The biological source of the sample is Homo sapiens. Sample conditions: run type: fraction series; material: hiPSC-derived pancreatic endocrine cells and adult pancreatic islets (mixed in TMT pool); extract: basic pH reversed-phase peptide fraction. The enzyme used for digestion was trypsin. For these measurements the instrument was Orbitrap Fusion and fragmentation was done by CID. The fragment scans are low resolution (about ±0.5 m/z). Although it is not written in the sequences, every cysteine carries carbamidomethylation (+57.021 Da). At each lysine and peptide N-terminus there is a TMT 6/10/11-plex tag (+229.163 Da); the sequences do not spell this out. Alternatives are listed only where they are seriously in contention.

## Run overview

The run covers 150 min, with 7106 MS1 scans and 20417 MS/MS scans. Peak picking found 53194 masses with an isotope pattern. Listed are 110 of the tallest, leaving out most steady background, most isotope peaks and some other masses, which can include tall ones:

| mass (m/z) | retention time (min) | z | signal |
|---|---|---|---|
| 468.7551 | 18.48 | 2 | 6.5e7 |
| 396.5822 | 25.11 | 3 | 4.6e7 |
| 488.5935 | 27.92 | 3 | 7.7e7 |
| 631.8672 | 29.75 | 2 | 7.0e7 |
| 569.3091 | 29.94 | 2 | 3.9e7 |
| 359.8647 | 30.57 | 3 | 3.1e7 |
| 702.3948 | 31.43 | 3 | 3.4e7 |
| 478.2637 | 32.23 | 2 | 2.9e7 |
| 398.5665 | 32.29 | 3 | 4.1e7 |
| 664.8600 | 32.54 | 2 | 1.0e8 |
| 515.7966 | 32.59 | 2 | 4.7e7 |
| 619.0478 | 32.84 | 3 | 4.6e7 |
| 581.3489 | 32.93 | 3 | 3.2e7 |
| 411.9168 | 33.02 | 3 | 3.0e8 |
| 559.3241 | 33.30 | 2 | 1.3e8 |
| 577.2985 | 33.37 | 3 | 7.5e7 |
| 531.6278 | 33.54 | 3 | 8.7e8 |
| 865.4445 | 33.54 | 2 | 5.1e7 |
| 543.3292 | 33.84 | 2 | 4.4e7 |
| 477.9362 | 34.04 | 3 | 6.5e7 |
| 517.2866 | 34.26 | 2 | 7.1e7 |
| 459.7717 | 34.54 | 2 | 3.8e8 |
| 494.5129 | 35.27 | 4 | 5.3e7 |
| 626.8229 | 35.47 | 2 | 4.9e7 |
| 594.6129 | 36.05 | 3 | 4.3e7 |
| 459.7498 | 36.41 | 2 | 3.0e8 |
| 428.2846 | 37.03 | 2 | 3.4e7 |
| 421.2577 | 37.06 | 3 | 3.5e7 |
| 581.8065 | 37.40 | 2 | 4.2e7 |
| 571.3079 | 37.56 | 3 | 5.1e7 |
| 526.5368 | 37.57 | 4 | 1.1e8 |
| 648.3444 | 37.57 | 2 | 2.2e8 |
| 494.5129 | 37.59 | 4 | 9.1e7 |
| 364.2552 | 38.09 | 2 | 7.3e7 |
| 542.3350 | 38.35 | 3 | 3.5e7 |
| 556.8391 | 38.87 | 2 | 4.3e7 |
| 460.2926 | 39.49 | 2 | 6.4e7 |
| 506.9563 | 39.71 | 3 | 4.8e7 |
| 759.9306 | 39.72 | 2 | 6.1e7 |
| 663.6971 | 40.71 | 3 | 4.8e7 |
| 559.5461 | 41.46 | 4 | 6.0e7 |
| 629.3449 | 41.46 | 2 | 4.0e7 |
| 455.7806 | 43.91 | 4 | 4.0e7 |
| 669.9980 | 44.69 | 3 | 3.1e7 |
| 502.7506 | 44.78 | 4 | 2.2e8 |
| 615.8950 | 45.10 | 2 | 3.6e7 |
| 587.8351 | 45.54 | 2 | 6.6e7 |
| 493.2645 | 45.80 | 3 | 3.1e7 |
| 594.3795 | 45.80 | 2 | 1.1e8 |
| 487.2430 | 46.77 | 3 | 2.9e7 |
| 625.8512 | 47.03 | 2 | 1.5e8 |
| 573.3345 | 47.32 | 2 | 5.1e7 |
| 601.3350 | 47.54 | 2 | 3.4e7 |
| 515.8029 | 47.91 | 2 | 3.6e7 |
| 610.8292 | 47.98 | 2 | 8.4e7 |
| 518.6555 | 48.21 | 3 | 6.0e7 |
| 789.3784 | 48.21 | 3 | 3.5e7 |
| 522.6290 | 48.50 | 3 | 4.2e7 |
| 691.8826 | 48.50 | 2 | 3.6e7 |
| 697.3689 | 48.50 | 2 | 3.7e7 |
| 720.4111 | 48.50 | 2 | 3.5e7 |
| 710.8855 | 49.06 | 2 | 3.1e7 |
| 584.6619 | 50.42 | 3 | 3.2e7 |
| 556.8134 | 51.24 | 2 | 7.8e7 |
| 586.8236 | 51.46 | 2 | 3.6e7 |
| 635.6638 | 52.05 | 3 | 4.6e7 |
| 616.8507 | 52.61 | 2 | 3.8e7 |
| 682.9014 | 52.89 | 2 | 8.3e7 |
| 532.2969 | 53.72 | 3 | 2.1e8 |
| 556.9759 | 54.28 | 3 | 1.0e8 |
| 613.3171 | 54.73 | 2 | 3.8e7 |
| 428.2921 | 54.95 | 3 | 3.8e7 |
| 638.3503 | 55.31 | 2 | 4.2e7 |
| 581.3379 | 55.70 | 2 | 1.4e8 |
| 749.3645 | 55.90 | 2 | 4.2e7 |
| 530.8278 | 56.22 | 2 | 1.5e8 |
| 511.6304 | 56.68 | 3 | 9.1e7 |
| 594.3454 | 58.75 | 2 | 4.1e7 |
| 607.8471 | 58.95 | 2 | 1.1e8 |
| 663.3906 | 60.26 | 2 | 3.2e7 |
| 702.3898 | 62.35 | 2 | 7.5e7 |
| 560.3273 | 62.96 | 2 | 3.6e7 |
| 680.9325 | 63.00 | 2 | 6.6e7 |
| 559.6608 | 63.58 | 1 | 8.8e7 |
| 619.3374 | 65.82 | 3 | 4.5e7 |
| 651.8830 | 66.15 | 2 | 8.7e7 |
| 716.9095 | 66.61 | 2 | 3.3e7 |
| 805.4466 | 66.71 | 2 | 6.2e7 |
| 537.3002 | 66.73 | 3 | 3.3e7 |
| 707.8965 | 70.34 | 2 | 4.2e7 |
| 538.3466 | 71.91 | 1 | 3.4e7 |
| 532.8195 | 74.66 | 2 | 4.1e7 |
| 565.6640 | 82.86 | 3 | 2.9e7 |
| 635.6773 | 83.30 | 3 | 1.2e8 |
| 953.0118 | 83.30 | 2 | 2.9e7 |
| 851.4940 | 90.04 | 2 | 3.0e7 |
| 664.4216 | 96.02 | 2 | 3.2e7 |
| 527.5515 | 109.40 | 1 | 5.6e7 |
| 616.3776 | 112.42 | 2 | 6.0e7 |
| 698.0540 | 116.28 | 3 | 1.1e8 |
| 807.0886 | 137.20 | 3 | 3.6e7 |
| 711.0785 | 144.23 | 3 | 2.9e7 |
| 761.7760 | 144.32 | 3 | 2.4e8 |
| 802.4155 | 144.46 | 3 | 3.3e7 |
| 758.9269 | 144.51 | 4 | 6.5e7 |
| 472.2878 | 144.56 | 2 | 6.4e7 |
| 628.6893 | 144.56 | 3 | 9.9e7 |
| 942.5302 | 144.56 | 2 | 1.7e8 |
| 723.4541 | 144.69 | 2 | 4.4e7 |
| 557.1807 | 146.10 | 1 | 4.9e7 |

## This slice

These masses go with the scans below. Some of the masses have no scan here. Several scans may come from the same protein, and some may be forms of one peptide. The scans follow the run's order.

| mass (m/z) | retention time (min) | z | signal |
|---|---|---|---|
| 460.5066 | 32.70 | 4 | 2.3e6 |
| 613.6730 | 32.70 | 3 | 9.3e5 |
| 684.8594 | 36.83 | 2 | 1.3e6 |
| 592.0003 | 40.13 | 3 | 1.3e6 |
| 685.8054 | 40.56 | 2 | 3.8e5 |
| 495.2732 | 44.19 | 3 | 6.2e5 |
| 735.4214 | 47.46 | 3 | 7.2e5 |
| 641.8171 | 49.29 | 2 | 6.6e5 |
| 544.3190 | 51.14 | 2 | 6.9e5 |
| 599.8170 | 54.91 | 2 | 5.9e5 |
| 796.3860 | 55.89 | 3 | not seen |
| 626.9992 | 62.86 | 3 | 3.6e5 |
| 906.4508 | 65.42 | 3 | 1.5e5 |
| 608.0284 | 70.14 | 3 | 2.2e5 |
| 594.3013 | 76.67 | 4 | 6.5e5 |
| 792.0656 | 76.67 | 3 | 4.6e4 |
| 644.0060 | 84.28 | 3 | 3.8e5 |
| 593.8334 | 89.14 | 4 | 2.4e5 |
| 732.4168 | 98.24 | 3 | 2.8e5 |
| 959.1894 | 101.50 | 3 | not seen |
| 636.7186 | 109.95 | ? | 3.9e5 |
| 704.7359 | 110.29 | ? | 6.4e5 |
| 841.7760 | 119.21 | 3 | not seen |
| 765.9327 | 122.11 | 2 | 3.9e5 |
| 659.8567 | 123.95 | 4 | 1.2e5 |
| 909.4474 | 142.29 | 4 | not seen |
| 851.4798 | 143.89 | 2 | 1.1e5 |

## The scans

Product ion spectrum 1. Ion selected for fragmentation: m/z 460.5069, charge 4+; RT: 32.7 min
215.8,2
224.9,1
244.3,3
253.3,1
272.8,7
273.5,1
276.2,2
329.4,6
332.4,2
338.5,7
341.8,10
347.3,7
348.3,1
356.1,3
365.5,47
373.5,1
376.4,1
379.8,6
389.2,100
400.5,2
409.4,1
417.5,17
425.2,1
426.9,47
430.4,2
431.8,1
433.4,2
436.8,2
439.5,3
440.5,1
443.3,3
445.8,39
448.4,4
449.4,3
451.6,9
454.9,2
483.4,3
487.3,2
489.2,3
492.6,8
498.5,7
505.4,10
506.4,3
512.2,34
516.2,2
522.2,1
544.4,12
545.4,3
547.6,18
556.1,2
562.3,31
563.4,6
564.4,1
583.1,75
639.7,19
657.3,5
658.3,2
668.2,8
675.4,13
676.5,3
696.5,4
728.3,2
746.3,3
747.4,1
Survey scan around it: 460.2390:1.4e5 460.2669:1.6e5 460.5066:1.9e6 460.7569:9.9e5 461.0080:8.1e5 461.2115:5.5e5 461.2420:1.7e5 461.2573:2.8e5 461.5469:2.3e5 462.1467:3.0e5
Best match: ERELQHAALGGTATR
Conf.: near certain, 99%
Close rivals: none in contention
Protein: Secretory carrier-associated membrane protein 3 (SCAMP3, O14828)
Fragment matches: 276.2 [y2] | 338.5 [y7 2+] | 347.3 [y3] | 365.5 [b7 3+] | 389.2 [b8 3+] | 426.9 [b9 3+] | 445.8 [b10 3+] | 448.4 [y4] | 505.4 [y5] | 506.4 [y5 13C] | 512.2 [b6 2+] | 544.4 [y6-H2O] | 547.6 [b7 2+] | 562.3 [y6] | 563.4 [y6 13C] | 583.1 [b8 2+] | 639.7 [b9 2+] | 668.2 [b10 2+] | 675.4 [y7] | 676.5 [y7 13C] | 696.5 [b11 2+] | 746.3 [y8] | 747.4 [y8 13C]

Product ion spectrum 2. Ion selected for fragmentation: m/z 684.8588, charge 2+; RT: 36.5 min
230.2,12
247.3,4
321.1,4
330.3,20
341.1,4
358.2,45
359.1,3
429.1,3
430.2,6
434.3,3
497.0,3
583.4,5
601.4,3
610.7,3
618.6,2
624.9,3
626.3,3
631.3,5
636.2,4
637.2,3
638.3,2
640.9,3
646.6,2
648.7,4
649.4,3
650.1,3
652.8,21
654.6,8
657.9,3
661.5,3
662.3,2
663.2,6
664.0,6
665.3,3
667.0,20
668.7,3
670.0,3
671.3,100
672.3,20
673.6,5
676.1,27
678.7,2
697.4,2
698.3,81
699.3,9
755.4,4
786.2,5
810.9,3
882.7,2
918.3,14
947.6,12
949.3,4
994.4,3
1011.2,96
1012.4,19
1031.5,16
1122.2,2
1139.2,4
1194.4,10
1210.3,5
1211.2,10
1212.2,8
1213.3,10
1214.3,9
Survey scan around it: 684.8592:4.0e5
Best match: QPQDGYLYR
Conf.: near certain, 99%
Close rivals: none in contention
Protein: Insulin-like growth factor 1 receptor (IGF1R, P08069)
Fragment matches: 321.1 [y2-NH3] | 330.3 [a1] | 358.2 [b1] | 359.1 [b1 13C] | 434.3 [y3-NH3] | 583.4 [b3] | 671.3 [y5] | 672.3 [y5 13C] | 676.1 [parent-H2O 2+] | 698.3 [b4] | 699.3 [b4 13C] | 755.4 [b5] | 786.2 [y6] | 918.3 [b6] | 994.4 [y8-NH3] | 1011.2 [y8] | 1012.4 [y8 13C] | 1031.5 [b7] | 1194.4 [b8]

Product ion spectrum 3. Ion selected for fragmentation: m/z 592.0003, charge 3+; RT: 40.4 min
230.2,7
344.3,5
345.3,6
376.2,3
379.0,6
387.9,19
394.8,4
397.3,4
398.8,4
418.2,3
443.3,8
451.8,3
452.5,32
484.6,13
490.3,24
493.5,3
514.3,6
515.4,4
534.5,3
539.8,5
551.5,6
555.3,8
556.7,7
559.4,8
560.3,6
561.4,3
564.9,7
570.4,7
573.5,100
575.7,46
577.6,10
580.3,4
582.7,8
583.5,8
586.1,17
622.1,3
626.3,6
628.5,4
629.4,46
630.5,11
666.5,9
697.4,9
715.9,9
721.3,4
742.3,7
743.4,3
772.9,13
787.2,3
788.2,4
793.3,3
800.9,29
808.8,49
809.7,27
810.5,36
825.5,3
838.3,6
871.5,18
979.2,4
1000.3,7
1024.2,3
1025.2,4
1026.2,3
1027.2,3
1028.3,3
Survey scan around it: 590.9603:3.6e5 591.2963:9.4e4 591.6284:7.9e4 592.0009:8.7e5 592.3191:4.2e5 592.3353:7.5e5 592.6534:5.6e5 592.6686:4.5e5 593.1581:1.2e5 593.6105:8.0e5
Best match: NVADLEEQNKR
Conf.: near certain, 99%
Close rivals: none in contention
Protein: Microtubule cross-linking factor 3 (MTCL3, Q5TF21)
Fragment matches: 344.3 [b1] | 387.9 [y4 2+] | 443.3 [b2] | 452.5 [y5 2+] | 514.3 [b3] | 573.5 [y7 2+] | 586.1 [parent-H2O 3+] | 629.4 [b4] | 630.5 [b4 13C] | 666.5 [y9 2+] | 715.9 [y10 2+] | 800.9 [b10 2+] | 871.5 [b6]

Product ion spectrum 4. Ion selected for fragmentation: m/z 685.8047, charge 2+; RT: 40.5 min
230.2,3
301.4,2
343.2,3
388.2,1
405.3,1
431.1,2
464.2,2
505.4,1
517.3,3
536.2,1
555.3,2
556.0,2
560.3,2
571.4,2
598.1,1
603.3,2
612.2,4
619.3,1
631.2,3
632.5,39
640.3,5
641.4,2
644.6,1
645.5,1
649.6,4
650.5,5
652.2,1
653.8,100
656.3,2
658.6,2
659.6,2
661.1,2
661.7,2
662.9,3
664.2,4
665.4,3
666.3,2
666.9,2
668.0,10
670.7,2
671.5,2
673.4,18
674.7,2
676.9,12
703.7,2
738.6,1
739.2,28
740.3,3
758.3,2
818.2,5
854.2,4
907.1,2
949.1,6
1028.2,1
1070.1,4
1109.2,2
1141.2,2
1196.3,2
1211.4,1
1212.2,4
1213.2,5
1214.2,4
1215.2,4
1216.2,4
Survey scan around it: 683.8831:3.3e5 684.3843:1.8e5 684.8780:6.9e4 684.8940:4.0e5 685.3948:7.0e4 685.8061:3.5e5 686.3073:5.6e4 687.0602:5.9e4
Best match: ASEDWMCSR
Conf.: near certain, 99%
Close rivals: none in contention
Protein: Lysine-specific demethylase 4A (KDM4A, O75164)
Fragment matches: 517.3 [b3] | 632.5 [b4] | 676.9 [parent-H2O 2+] | 739.2 [y5] | 740.3 [y5 13C] | 818.2 [b5] | 854.2 [y6] | 1109.2 [b7]

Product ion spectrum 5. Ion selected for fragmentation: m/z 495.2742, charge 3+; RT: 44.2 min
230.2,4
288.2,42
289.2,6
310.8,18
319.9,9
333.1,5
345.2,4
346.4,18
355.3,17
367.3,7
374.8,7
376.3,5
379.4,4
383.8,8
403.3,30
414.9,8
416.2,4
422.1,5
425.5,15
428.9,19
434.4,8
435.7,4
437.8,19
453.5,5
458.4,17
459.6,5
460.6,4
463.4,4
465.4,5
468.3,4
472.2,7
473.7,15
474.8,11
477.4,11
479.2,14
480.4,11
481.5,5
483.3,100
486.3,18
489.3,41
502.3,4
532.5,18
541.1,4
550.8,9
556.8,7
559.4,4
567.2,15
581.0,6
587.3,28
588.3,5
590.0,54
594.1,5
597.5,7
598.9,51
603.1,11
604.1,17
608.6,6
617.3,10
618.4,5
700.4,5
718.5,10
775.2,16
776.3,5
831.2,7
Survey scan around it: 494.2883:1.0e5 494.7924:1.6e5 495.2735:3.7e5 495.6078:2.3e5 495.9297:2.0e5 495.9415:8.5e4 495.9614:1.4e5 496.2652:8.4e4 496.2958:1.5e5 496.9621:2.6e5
Best match: HLGTAGTDVDLR
Conf.: near certain, 99%
Close rivals: none in contention
Protein: FH1/FH2 domain-containing protein 1 (FHOD1, Q9Y613)
Fragment matches: 288.2 [y2] | 319.9 [b4 2+] | 355.3 [b5 2+] | 367.3 [b1] | 383.8 [b6 2+] | 403.3 [y3] | 425.5 [b7-H2O 2+] | 434.4 [b7 2+] | 489.3 [parent-H2O 3+] | 502.3 [y4] | 532.5 [b9-H2O 2+] | 559.4 [y11 2+] | 590.0 [b10-H2O 2+] | 598.9 [b10 2+] | 617.3 [y5] | 618.4 [y5 13C] | 718.5 [y6] | 775.2 [y7] | 776.3 [y7 13C]

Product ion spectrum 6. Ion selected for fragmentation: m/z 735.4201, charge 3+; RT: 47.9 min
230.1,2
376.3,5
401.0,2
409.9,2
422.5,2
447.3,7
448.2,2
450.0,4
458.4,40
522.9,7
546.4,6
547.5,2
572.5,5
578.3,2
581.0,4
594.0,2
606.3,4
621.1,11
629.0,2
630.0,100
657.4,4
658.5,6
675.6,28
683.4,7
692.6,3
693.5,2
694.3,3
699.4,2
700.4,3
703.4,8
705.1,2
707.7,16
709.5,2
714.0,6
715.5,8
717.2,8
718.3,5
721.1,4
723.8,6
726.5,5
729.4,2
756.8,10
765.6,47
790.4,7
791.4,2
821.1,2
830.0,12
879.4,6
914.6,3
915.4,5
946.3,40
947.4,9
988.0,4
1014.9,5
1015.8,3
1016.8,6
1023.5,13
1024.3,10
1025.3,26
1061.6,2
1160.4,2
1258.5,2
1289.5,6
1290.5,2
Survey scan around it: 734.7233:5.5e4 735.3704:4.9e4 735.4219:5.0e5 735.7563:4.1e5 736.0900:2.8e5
Best match: RKGDEVDGVDEVAK
Conf.: near certain, 99%
Close rivals: none in contention
Protein: Poly [ADP-ribose] polymerase 1 (PARP1, P09874)
Fragment matches: 376.3 [y1] | 447.3 [y2] | 448.2 [y2 13C] | 458.4 [b4 2+] | 546.4 [y3] | 547.5 [y3 13C] | 621.1 [b7-H2O 2+ or b7-NH3 2+] | 630.0 [b7 2+] | 657.4 [y4-H2O] | 675.6 [y4] | 707.7 [b9 2+] | 715.5 [a2] | 726.5 [b2-NH3] | 756.8 [b10-H2O 2+ or b10-NH3 2+] | 765.6 [b10 2+] | 790.4 [y5] | 791.4 [y5 13C] | 830.0 [b11 2+] | 879.4 [b12 2+] | 946.3 [y7] | 947.4 [y7 13C] | 1061.6 [y8] | 1258.5 [b7] | 1289.5 [y10] | 1290.5 [y10 13C]

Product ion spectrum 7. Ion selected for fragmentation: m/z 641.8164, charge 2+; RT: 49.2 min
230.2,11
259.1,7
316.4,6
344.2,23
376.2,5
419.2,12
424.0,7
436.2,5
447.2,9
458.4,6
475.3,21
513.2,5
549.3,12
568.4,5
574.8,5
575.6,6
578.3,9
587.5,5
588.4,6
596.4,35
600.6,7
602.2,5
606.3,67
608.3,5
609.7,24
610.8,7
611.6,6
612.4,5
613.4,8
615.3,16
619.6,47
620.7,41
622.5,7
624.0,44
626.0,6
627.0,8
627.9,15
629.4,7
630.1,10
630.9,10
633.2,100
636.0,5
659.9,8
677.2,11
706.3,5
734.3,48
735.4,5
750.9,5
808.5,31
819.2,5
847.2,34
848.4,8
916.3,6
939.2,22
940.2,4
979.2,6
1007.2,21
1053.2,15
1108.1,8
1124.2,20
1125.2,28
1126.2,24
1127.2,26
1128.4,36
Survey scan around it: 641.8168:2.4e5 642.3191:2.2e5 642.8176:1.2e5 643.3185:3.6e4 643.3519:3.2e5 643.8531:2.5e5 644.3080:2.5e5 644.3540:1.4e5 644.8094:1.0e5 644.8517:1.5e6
Best match: NMMQLCTR
Conf.: near certain, 99%
Close rivals: none in contention
Protein: Serine-protein kinase ATM (ATM, Q13315)
Fragment matches: 259.1 [y2-NH3] | 316.4 [a1] | 344.2 [b1] | 419.2 [y3-NH3] | 436.2 [y3] | 447.2 [a2] | 458.4 [b2-NH3] | 475.3 [b2] | 549.3 [y4] | 578.3 [a3] | 588.4 [b3-H2O] | 606.3 [b3] | 633.2 [parent-H2O 2+] | 677.2 [y5] | 706.3 [a4] | 734.3 [b4] | 735.4 [b4 13C] | 808.5 [y6] | 847.2 [b5] | 848.4 [b5 13C] | 939.2 [y7] | 940.2 [y7 13C] | 1007.2 [b6]

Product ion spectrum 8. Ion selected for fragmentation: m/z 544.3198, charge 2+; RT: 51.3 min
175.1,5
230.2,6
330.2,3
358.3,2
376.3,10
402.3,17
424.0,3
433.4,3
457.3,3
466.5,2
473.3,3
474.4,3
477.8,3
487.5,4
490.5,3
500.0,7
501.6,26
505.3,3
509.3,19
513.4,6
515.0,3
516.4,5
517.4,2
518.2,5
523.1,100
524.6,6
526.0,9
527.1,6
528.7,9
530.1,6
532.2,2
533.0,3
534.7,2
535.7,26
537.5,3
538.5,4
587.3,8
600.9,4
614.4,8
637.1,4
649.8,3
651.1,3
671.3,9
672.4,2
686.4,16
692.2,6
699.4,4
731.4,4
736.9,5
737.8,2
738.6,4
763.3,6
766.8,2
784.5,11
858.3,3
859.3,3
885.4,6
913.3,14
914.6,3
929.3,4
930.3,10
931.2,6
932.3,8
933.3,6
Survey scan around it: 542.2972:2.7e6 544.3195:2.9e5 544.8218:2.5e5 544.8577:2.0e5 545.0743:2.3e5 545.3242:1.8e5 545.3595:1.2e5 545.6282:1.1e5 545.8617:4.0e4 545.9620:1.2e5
Best match: GDVIGLER
Conf.: near certain, 99%
Close rivals: none in contention
Protein: Intraflagellar transport protein 172 homolog (IFT172, Q9UG01)
Fragment matches: 175.1 [y1] | 402.3 [b2] | 473.3 [a3] | 474.4 [y4] | 587.3 [y5] | 614.4 [b4] | 671.3 [b5] | 672.4 [b5 13C] | 686.4 [y6] | 784.5 [b6] | 913.3 [b7]

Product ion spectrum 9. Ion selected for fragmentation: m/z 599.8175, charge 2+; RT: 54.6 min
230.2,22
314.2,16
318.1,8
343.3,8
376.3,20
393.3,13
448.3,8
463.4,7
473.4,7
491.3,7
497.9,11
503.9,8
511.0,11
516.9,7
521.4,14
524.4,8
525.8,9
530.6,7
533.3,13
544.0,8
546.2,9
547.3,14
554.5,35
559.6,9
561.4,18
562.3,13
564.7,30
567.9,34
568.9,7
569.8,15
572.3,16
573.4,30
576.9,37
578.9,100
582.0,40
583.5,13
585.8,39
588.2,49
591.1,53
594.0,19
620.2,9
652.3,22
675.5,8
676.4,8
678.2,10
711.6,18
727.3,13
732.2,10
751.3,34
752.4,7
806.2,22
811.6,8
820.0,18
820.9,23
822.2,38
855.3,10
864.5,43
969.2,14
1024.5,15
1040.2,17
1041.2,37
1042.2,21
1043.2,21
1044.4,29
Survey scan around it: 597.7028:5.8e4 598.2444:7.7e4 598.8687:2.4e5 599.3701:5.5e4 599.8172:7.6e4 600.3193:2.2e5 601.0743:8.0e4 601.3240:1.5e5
Best match: YQMVICR
Conf.: near certain, 99%
Close rivals: none in contention
Protein: EPM2A-interacting protein 1 (EPM2AIP1, Q7L775)
Fragment matches: 318.1 [y2-NH3] | 393.3 [b1] | 448.3 [y3] | 521.4 [b2] | 547.3 [y4] | 591.1 [parent-H2O 2+] | 652.3 [b3] | 678.2 [y5] | 751.3 [b4] | 752.4 [b4 13C] | 806.2 [y6] | 864.5 [b5] | 1024.5 [b6]

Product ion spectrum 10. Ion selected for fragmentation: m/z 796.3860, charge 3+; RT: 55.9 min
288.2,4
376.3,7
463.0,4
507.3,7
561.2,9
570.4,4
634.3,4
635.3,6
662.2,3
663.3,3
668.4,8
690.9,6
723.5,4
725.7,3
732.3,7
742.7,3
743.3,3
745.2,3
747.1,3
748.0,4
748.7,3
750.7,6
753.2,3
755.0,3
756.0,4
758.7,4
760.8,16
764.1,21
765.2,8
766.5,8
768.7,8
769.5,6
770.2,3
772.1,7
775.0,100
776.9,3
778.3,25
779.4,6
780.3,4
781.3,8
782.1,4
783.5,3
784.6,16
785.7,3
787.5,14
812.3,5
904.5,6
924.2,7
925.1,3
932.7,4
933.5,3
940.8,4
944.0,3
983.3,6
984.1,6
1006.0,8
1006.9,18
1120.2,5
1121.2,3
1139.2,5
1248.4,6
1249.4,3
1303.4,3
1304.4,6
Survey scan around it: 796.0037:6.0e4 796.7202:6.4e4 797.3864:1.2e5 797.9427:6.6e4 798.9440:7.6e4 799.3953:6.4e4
Best match: VSCSESQLQSQCEQMK
Conf.: near certain, 99%
Close rivals: none in contention
Protein: Coiled-coil domain-containing protein 186 (CCDC186, Q7Z3E2)
Fragment matches: 561.2 [b8 2+] | 634.3 [y8 2+] | 635.3 [y3] | 732.3 [b11 2+] | 764.1 [y4] | 765.2 [y4 13C] | 812.3 [b12 2+] | 924.2 [y5] | 925.1 [y5 13C] | 940.8 [b14 2+] | 1006.9 [b15 2+] | 1248.4 [b9] | 1249.4 [b9 13C]

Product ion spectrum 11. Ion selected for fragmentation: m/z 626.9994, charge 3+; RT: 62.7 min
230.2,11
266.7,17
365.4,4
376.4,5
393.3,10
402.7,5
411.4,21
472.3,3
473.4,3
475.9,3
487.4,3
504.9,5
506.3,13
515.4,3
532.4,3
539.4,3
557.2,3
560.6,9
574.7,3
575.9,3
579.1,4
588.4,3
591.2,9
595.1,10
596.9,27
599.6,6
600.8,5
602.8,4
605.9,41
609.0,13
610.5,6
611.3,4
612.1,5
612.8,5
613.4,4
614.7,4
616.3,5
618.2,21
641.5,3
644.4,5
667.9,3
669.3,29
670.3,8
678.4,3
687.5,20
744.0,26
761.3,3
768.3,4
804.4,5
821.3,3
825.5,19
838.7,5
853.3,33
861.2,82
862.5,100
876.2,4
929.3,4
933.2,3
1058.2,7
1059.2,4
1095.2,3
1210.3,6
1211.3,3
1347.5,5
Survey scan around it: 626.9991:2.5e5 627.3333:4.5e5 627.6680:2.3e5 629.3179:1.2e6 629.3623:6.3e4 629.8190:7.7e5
Best match: YLYPYECEKR
Conf.: near certain, 99%
Close rivals: none in contention
Protein: AT-rich interactive domain-containing protein 3A (ARID3A, Q99856)
Fragment matches: 266.7 [y2 2+] | 393.3 [b1] | 411.4 [y4 2+] | 475.9 [y5 2+] | 506.3 [b2] | 532.4 [y2] | 557.2 [y6 2+] | 596.9 [y7-H2O 2+] | 605.9 [y7 2+] | 641.5 [a3] | 644.4 [y3-NH3] | 669.3 [b3] | 670.3 [b3 13C] | 687.5 [y8 2+] | 744.0 [y9 2+] | 804.4 [y4-NH3] | 821.3 [y4] | 853.3 [b9 2+] | 929.3 [b5] | 1347.5 [b8]

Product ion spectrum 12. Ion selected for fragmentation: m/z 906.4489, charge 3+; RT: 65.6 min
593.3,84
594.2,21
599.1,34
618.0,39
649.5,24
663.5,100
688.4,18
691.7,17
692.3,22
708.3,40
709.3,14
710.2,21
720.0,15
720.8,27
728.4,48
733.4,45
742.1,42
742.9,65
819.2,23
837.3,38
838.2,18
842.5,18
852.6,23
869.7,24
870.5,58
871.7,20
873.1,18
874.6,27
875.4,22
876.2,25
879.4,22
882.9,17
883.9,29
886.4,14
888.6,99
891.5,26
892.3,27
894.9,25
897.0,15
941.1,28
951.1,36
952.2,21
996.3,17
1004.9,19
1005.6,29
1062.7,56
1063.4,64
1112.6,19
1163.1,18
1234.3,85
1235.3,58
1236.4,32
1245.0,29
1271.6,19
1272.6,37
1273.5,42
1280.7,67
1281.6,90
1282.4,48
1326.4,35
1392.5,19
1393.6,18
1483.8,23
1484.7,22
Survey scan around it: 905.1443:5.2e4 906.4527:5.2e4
Best match: YTSEKEEGTPWNEDCGK
Conf.: near certain, 99%
Close rivals: none in contention
Protein: Nucleolar protein 8 (NOL8, Q76FK4)
Fragment matches: 593.3 [y3] | 594.2 [y3 13C] | 599.1 [b6 2+] | 618.0 [y8 2+] | 663.5 [b7 2+] | 691.7 [b8 2+] | 708.3 [y4] | 709.3 [y4 13C] | 710.2 [b4] | 742.9 [b9 2+] | 819.2 [y5-H2O] | 837.3 [y5] | 838.2 [y5 13C] | 883.9 [b11 2+] | 941.1 [b12 2+] | 951.1 [y6] | 952.2 [y6 13C] | 1005.6 [b13 2+] | 1063.4 [b14 2+] | 1112.6 [y15 2+] | 1234.3 [y8] | 1235.3 [y8 13C] | 1392.5 [y10] | 1393.6 [y10 13C] | 1483.8 [b9] | 1484.7 [b9 13C]

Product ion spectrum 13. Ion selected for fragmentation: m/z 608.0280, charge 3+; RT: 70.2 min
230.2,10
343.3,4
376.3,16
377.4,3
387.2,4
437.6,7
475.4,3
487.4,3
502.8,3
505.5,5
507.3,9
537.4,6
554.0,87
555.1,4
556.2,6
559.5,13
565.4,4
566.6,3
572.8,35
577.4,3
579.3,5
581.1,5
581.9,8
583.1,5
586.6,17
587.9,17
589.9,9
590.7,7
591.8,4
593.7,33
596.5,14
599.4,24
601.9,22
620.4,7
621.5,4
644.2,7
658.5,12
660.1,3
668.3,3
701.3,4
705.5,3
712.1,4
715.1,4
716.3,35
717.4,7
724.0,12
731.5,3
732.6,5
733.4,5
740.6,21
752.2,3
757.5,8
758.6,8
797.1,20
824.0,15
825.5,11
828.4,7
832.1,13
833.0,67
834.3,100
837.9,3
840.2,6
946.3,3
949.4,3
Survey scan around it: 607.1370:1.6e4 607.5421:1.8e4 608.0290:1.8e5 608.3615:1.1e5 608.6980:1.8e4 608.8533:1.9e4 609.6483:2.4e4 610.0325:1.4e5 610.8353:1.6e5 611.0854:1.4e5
Best match: LGSNDKEIMK
Conf.: near certain, 99%
Close rivals: none in contention
Protein: Tubulointerstitial nephritis antigen-like (TINAGL1, Q9GZM7)
Fragment matches: 343.3 [b1] | 376.3 [y1] | 377.4 [y1 13C] | 487.4 [b3] | 507.3 [y2] | 537.4 [b6 2+] | 554.0 [y5 2+] | 601.9 [b7 2+] | 620.4 [y3] | 621.5 [y3 13C] | 658.5 [b8 2+] | 712.1 [y8 2+] | 716.3 [b5] | 717.4 [b5 13C] | 724.0 [b9 2+] | 740.6 [y9 2+]

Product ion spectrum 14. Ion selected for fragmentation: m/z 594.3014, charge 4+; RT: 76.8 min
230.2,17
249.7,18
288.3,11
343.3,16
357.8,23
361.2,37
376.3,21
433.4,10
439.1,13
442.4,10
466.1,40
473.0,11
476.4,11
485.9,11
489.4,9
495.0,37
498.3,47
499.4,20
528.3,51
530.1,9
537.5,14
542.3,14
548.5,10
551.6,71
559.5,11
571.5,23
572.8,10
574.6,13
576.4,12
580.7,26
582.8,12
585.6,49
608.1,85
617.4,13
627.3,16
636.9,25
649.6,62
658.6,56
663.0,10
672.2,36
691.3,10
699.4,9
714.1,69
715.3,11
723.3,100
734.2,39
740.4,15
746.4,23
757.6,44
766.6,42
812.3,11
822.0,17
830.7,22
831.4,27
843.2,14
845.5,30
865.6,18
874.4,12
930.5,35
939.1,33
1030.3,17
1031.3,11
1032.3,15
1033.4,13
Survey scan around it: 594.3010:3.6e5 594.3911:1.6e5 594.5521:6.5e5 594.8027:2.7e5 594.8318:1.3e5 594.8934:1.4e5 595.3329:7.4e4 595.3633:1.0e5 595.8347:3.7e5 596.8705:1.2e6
Best match: RPEFQTLLTESESEHGER
Conf.: near certain, 99%
Close rivals: none in contention
Protein: EPM2A-interacting protein 1 (EPM2AIP1, Q7L775)
Fragment matches: 249.7 [y4 2+] | 357.8 [y6 2+] | 361.2 [y3] | 495.0 [b6 2+] | 498.3 [y4] | 499.4 [y4 13C] | 530.1 [y9 2+] | 551.6 [b7 2+] | 580.7 [y10 2+] | 608.1 [b8 2+] | 627.3 [y5] | 649.6 [b9-H2O 2+] | 658.6 [b9 2+] | 672.2 [b15 3+] | 691.3 [b16 3+] | 714.1 [y6] | 715.3 [y6 13C] | 723.3 [b10 2+] | 734.2 [b17 3+] | 757.6 [b11-H2O 2+] | 766.6 [b11 2+] | 843.2 [y7] | 865.6 [b13-H2O 2+] | 874.4 [b13 2+] | 930.5 [y8] | 939.1 [b14 2+]

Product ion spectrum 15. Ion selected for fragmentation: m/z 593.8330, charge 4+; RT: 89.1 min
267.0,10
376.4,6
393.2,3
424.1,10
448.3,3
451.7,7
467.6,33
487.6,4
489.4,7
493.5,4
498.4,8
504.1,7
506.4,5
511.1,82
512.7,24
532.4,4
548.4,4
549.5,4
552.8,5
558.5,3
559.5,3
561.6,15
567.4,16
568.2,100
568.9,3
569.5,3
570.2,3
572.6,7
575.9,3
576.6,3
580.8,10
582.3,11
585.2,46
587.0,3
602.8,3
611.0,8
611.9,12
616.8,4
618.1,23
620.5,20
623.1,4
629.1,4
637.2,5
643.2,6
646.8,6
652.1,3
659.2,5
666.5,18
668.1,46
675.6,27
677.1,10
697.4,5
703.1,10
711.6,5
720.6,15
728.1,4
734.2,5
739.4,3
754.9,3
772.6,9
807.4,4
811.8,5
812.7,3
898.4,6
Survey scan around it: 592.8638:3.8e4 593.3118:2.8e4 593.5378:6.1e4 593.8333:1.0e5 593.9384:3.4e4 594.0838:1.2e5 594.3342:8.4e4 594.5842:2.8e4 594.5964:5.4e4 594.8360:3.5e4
Best match: YICDNQDTISSKLK
Conf.: very likely, 90%
Close rivals: YICENQDSISSKLK, long shot, 5%
Different peptides fit this precursor.
Protein: Albumin (ALB, P02769, Bos taurus), a common contaminant
Fragment matches under the best match: 376.4 [y1] | 393.2 [b1] | 424.1 [y3 2+] | 467.6 [y4 2+] | 489.4 [y2] | 506.4 [b2] | 511.1 [y5 2+] | 567.4 [y6 2+] | 618.1 [y7 2+] | 620.5 [b8 2+] | 666.5 [b3 or y8-H2O 2+] | 668.1 [b9-H2O 2+] | 675.6 [y8 2+] | 677.1 [b9 2+] | 720.6 [b10 2+] | 739.4 [y9 2+]

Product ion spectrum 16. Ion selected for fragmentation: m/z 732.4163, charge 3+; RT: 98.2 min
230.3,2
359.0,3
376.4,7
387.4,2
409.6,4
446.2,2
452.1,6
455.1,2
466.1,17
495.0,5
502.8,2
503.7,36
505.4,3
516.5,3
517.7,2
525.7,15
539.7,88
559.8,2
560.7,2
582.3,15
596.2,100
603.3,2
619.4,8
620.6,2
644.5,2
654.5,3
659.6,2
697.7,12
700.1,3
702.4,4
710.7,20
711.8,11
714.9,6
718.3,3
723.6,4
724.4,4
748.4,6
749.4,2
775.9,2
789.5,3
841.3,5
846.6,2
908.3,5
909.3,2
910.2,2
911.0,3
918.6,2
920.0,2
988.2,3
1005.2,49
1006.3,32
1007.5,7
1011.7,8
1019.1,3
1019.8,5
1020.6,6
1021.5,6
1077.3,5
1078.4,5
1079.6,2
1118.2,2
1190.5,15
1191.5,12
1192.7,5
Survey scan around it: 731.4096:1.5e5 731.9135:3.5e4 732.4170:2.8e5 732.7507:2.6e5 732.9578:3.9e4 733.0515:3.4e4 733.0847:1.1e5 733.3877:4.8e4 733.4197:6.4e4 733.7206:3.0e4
Best match: KETLFIPCENEK
Conf.: near certain, 99%
Close rivals: none in contention
Protein: Peptide-N(4)-(N-acetyl-beta-glucosaminyl)asparagine amidase (NGLY1, Q96IV0)
Fragment matches: 466.1 [b4 2+] | 503.7 [y6 2+] | 539.7 [b5 2+] | 596.2 [b6 2+] | 644.5 [b7 2+] | 724.4 [b8 2+] | 748.4 [y4] | 749.4 [y4 13C] | 908.3 [y5] | 909.3 [y5 13C] | 1005.2 [y6] | 1006.3 [y6 13C] | 1190.5 [b6] | 1191.5 [b6 13C]

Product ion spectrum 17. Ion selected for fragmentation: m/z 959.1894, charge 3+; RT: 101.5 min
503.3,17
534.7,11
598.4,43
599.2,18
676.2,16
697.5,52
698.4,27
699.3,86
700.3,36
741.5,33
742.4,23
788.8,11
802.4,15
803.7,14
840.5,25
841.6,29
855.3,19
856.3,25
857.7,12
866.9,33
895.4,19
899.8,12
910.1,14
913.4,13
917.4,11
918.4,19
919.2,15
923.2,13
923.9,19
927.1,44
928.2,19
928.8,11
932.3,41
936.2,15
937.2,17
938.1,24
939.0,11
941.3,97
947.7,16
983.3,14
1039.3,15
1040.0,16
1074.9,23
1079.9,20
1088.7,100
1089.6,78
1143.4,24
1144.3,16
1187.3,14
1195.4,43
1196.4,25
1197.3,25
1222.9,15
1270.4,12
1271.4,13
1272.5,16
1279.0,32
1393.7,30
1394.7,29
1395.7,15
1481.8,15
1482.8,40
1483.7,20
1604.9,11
Best match: KSEYTQPTPIQCQGVPVALSGR via the M+1 peak
Conf.: likely, 80%
Close rivals: KSEYTQPTPIQ[Deamidated]CQGVPVALSGR, long shot, 5%
The extra dalton could be deamidation or an isotope peak.
Protein: ATP-dependent RNA helicase DDX42 (DDX42, Q86XP3)
Fragment matches under the best match: 503.3 [y5] | 598.4 [b6 2+] | 697.5 [b8 2+] | 699.3 [y7] | 700.3 [y7 13C] | 741.5 [y14 2+] | 802.4 [b10 2+] | 840.5 [y16 2+] | 855.3 [y9] | 866.9 [b11 2+] | 983.3 [y10] | 1088.7 [b15 2+] | 1143.4 [y11] | 1144.3 [y11 13C] | 1195.4 [b6] | 1196.4 [b6 13C] | 1271.4 [y12] | 1279.0 [b19 2+] | 1393.7 [b8] | 1394.7 [b8 13C] | 1481.8 [y14]

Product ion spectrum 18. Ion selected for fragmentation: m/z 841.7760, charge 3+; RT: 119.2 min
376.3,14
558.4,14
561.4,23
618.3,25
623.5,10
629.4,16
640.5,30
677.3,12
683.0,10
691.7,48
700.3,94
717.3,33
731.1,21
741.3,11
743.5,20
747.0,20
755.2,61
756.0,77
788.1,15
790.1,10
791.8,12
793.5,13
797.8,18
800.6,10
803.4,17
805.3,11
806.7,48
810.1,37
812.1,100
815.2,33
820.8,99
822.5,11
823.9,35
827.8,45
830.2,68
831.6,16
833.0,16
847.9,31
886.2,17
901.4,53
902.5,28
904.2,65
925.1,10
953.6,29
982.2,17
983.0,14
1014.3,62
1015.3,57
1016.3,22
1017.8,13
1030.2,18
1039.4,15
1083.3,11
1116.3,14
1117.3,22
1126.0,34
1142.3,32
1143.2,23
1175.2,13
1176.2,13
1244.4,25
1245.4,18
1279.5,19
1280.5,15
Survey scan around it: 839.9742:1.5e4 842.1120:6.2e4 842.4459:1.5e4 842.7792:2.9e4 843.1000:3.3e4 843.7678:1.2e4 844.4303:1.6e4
Best match: EAQAAWETQHQLALVQSEVR
Conf.: near certain, 99%
Close rivals: none in contention
Protein: Centrobin (CNTROB, Q8N137)
Fragment matches: 618.3 [y5] | 640.5 [y11 2+] | 691.7 [b10 2+] | 700.3 [b5] | 717.3 [y6] | 755.2 [b11 2+ or y13 2+] | 812.1 [b12 2+] | 830.2 [y7] | 847.9 [b13 2+] | 886.2 [b6] | 901.4 [y8] | 902.5 [y8 13C] | 904.2 [b14 2+] | 953.6 [b15 2+] | 1014.3 [y9] | 1017.8 [b16 2+] | 1083.3 [y19 2+] | 1116.3 [b8] | 1126.0 [b18 2+] | 1142.3 [y10] | 1143.2 [y10 13C] | 1175.2 [b19 2+] | 1244.4 [b9] | 1245.4 [b9 13C] | 1279.5 [y11] | 1280.5 [y11 13C]

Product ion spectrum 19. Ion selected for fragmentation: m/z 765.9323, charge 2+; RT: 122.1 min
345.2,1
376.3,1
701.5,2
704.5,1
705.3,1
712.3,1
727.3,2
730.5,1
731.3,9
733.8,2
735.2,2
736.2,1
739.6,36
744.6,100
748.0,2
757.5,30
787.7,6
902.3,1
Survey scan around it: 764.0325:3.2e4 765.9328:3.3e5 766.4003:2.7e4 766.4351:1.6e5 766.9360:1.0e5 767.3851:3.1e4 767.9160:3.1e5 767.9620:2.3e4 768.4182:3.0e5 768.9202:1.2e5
Best match: LTQGDYFTK
Conf.: likely, 80%
Close rivals: none in contention
Protein: Ecto-ADP-ribosyltransferase 4 (ART4, Q93070), if the peptide is right
Fragment matches: 376.3 [y1] | 727.3 [b5-NH3] | 744.6 [b5] | 787.7 [y4]

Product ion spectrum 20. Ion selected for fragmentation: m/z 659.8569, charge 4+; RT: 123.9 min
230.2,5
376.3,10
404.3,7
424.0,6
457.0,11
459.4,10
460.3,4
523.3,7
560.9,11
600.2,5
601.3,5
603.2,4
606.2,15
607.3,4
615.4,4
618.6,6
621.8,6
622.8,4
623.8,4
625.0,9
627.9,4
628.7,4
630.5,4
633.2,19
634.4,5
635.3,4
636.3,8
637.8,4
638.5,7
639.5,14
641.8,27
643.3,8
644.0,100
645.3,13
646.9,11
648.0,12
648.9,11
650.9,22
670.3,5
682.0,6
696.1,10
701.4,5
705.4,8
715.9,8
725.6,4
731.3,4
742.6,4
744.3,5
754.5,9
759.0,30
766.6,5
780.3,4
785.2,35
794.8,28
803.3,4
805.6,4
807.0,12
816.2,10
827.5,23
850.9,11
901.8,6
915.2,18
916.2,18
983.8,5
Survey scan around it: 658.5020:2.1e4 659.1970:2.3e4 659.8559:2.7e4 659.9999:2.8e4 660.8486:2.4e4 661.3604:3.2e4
Best match: LEQMPSKEDAIEHFM[Oxidation]K
Conf.: near certain, 99%
Close rivals: none in contention
Protein: Poly [ADP-ribose] polymerase 1 (PARP1, P09874)
Fragment matches: 376.3 [y1] | 523.3 [y2] | 560.9 [y7 2+] | 600.2 [b3] | 670.3 [y3] | 701.4 [b8 2+] | 705.4 [b14 3+] | 731.3 [b4] | 754.5 [b15 3+] | 759.0 [b9 2+] | 785.2 [b10-H2O 2+] | 794.8 [b10 2+] | 807.0 [y4] | 850.9 [b11 2+] | 915.2 [b6 or b12 2+] | 983.8 [b13 2+]

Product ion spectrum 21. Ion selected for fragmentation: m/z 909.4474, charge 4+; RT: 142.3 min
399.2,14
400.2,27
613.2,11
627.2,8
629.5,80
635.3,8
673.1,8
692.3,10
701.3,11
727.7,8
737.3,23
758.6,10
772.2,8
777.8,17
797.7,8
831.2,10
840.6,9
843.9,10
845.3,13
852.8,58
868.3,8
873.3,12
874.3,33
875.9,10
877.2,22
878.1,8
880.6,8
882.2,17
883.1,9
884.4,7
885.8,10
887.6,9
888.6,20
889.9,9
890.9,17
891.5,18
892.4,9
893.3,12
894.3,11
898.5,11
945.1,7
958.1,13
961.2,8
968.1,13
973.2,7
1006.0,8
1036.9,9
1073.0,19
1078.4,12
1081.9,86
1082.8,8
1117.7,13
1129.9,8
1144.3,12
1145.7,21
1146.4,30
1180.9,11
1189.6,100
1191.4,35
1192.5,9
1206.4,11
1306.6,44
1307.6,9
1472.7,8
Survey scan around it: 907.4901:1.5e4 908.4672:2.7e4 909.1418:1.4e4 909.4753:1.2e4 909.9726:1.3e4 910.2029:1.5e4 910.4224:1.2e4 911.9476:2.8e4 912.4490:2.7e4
Best match: GIPGFGNTGNISGAPVTYPSAGAQGVNNTASGN[Deamidated]NSR
Conf.: toss-up, 40%
Close rivals: GIPGFGNTGNISGAPVTYPSAGAQGVNNTASGNN[Deamidated]SR, long shot, 30%; GIPGFGNTGNISGAPVTYPSAGAQGVN[Deamidated]NTASGNNSR, long shot, 5%; GIPGFGNTGNISGAPVTYPSAGAQGVNN[Deamidated]TASGNNSR, long shot, 5%
The doubt is over which residue is modified.
Protein: ATP-dependent RNA helicase DDX42 (DDX42, Q86XP3), if the peptide is right
Fragment matches under the best match: 400.2 [b2] | 629.5 [b11 2+] | 635.3 [y6] | 673.1 [b12 2+] | 701.3 [b5] | 758.6 [b6] | 958.1 [b18-H2O 2+] | 1081.9 [y22 2+] | 1117.7 [y23 2+] | 1146.4 [y24 2+] | 1189.6 [y25 2+] | 1191.4 [y12] | 1192.5 [y12 13C] | 1472.7 [b14]

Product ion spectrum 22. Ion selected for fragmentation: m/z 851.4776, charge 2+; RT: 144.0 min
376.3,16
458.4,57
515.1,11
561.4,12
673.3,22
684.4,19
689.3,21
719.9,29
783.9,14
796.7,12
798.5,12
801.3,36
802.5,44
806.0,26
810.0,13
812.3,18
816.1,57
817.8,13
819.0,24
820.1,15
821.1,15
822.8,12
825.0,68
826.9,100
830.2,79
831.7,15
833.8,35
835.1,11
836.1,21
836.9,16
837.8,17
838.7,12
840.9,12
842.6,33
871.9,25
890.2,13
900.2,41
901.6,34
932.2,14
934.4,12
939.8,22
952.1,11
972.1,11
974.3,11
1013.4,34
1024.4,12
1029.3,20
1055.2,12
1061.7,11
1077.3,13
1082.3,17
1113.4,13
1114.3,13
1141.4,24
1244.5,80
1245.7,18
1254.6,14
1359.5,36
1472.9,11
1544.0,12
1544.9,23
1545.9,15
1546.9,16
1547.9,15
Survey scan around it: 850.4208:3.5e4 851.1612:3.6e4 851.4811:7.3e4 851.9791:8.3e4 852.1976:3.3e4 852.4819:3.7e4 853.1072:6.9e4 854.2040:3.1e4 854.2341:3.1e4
Best match: LDSQQVLQLCLR
Conf.: near certain, 99%
Close rivals: none in contention
Protein: BLOC-1-related complex subunit 5 (BORCS5, Q969J3)
Fragment matches: 458.4 [b2] | 515.1 [y8 2+] | 561.4 [y4] | 673.3 [b4] | 689.3 [y5] | 801.3 [b5] | 802.5 [y6] | 842.6 [parent-H2O 2+] | 900.2 [b6] | 901.6 [y7] | 1013.4 [b7] | 1029.3 [y8] | 1141.4 [b8] | 1244.5 [y10] | 1245.7 [y10 13C] | 1254.6 [b9] | 1359.5 [y11]

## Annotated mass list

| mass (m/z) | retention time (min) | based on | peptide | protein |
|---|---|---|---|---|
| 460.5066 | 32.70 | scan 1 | ERELQHAALGGTATR | SCAMP3 |
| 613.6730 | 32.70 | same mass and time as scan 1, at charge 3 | ERELQHAALGGTATR | SCAMP3 |
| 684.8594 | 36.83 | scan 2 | QPQDGYLYR | IGF1R |
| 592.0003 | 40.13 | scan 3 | NVADLEEQNKR | MTCL3 |
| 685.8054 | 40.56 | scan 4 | ASEDWMCSR | KDM4A |
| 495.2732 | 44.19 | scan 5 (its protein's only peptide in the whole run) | HLGTAGTDVDLR | FHOD1 (rests on one peptide) |
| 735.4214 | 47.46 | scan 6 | RKGDEVDGVDEVAK | PARP1 |
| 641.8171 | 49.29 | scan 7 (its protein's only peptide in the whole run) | NMMQLCTR | ATM (rests on one peptide) |
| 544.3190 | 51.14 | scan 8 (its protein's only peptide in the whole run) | GDVIGLER | IFT172 (rests on one peptide) |
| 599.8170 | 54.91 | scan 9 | YQMVICR | EPM2AIP1 |
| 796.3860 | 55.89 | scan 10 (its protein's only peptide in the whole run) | VSCSESQLQSQCEQMK | CCDC186 (rests on one peptide) |
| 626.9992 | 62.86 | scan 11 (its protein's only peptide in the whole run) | YLYPYECEKR | ARID3A (rests on one peptide) |
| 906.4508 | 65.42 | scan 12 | YTSEKEEGTPWNEDCGK | NOL8 |
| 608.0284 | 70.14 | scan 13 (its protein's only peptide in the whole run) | LGSNDKEIMK | TINAGL1 (rests on one peptide) |
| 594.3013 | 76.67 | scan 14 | RPEFQTLLTESESEHGER | EPM2AIP1 |
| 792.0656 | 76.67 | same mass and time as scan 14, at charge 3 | RPEFQTLLTESESEHGER | EPM2AIP1 |
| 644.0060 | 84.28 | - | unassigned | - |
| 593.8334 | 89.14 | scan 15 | YICDNQDTISSKLK | ALB of Bos taurus, a contaminant |
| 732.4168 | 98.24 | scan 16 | KETLFIPCENEK | NGLY1 |
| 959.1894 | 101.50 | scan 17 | KSEYTQPTPIQCQGVPVALSGR via the M+1 peak (uncertain) | DDX42 |
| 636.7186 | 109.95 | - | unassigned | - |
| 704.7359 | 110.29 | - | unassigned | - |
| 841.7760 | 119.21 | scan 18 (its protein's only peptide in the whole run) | EAQAAWETQHQLALVQSEVR | CNTROB (rests on one peptide) |
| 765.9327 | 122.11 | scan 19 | LTQGDYFTK (uncertain) | ART4, if the peptide is right |
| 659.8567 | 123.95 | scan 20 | LEQMPSKEDAIEHFM[Oxidation]K | PARP1 |
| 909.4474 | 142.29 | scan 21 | GIPGFGNTGNISGAPVTYPSAGAQGVNNTASGN[Deamidated]NSR (only a guess) | DDX42, if the peptide is right |
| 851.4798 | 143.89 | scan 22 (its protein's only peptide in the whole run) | LDSQQVLQLCLR | BORCS5 (rests on one peptide) |

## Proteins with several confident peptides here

- Scans 6 and 20: 2 peptides of Poly [ADP-ribose] polymerase 1 (PARP1, P09874). These scans cover residues 208-221 and 601-616 of its 1014 residues.
- Scans 9 and 14: 2 peptides of EPM2A-interacting protein 1 (EPM2AIP1, Q7L775). These scans cover residues 315-332 and 460-466 of its 607 residues.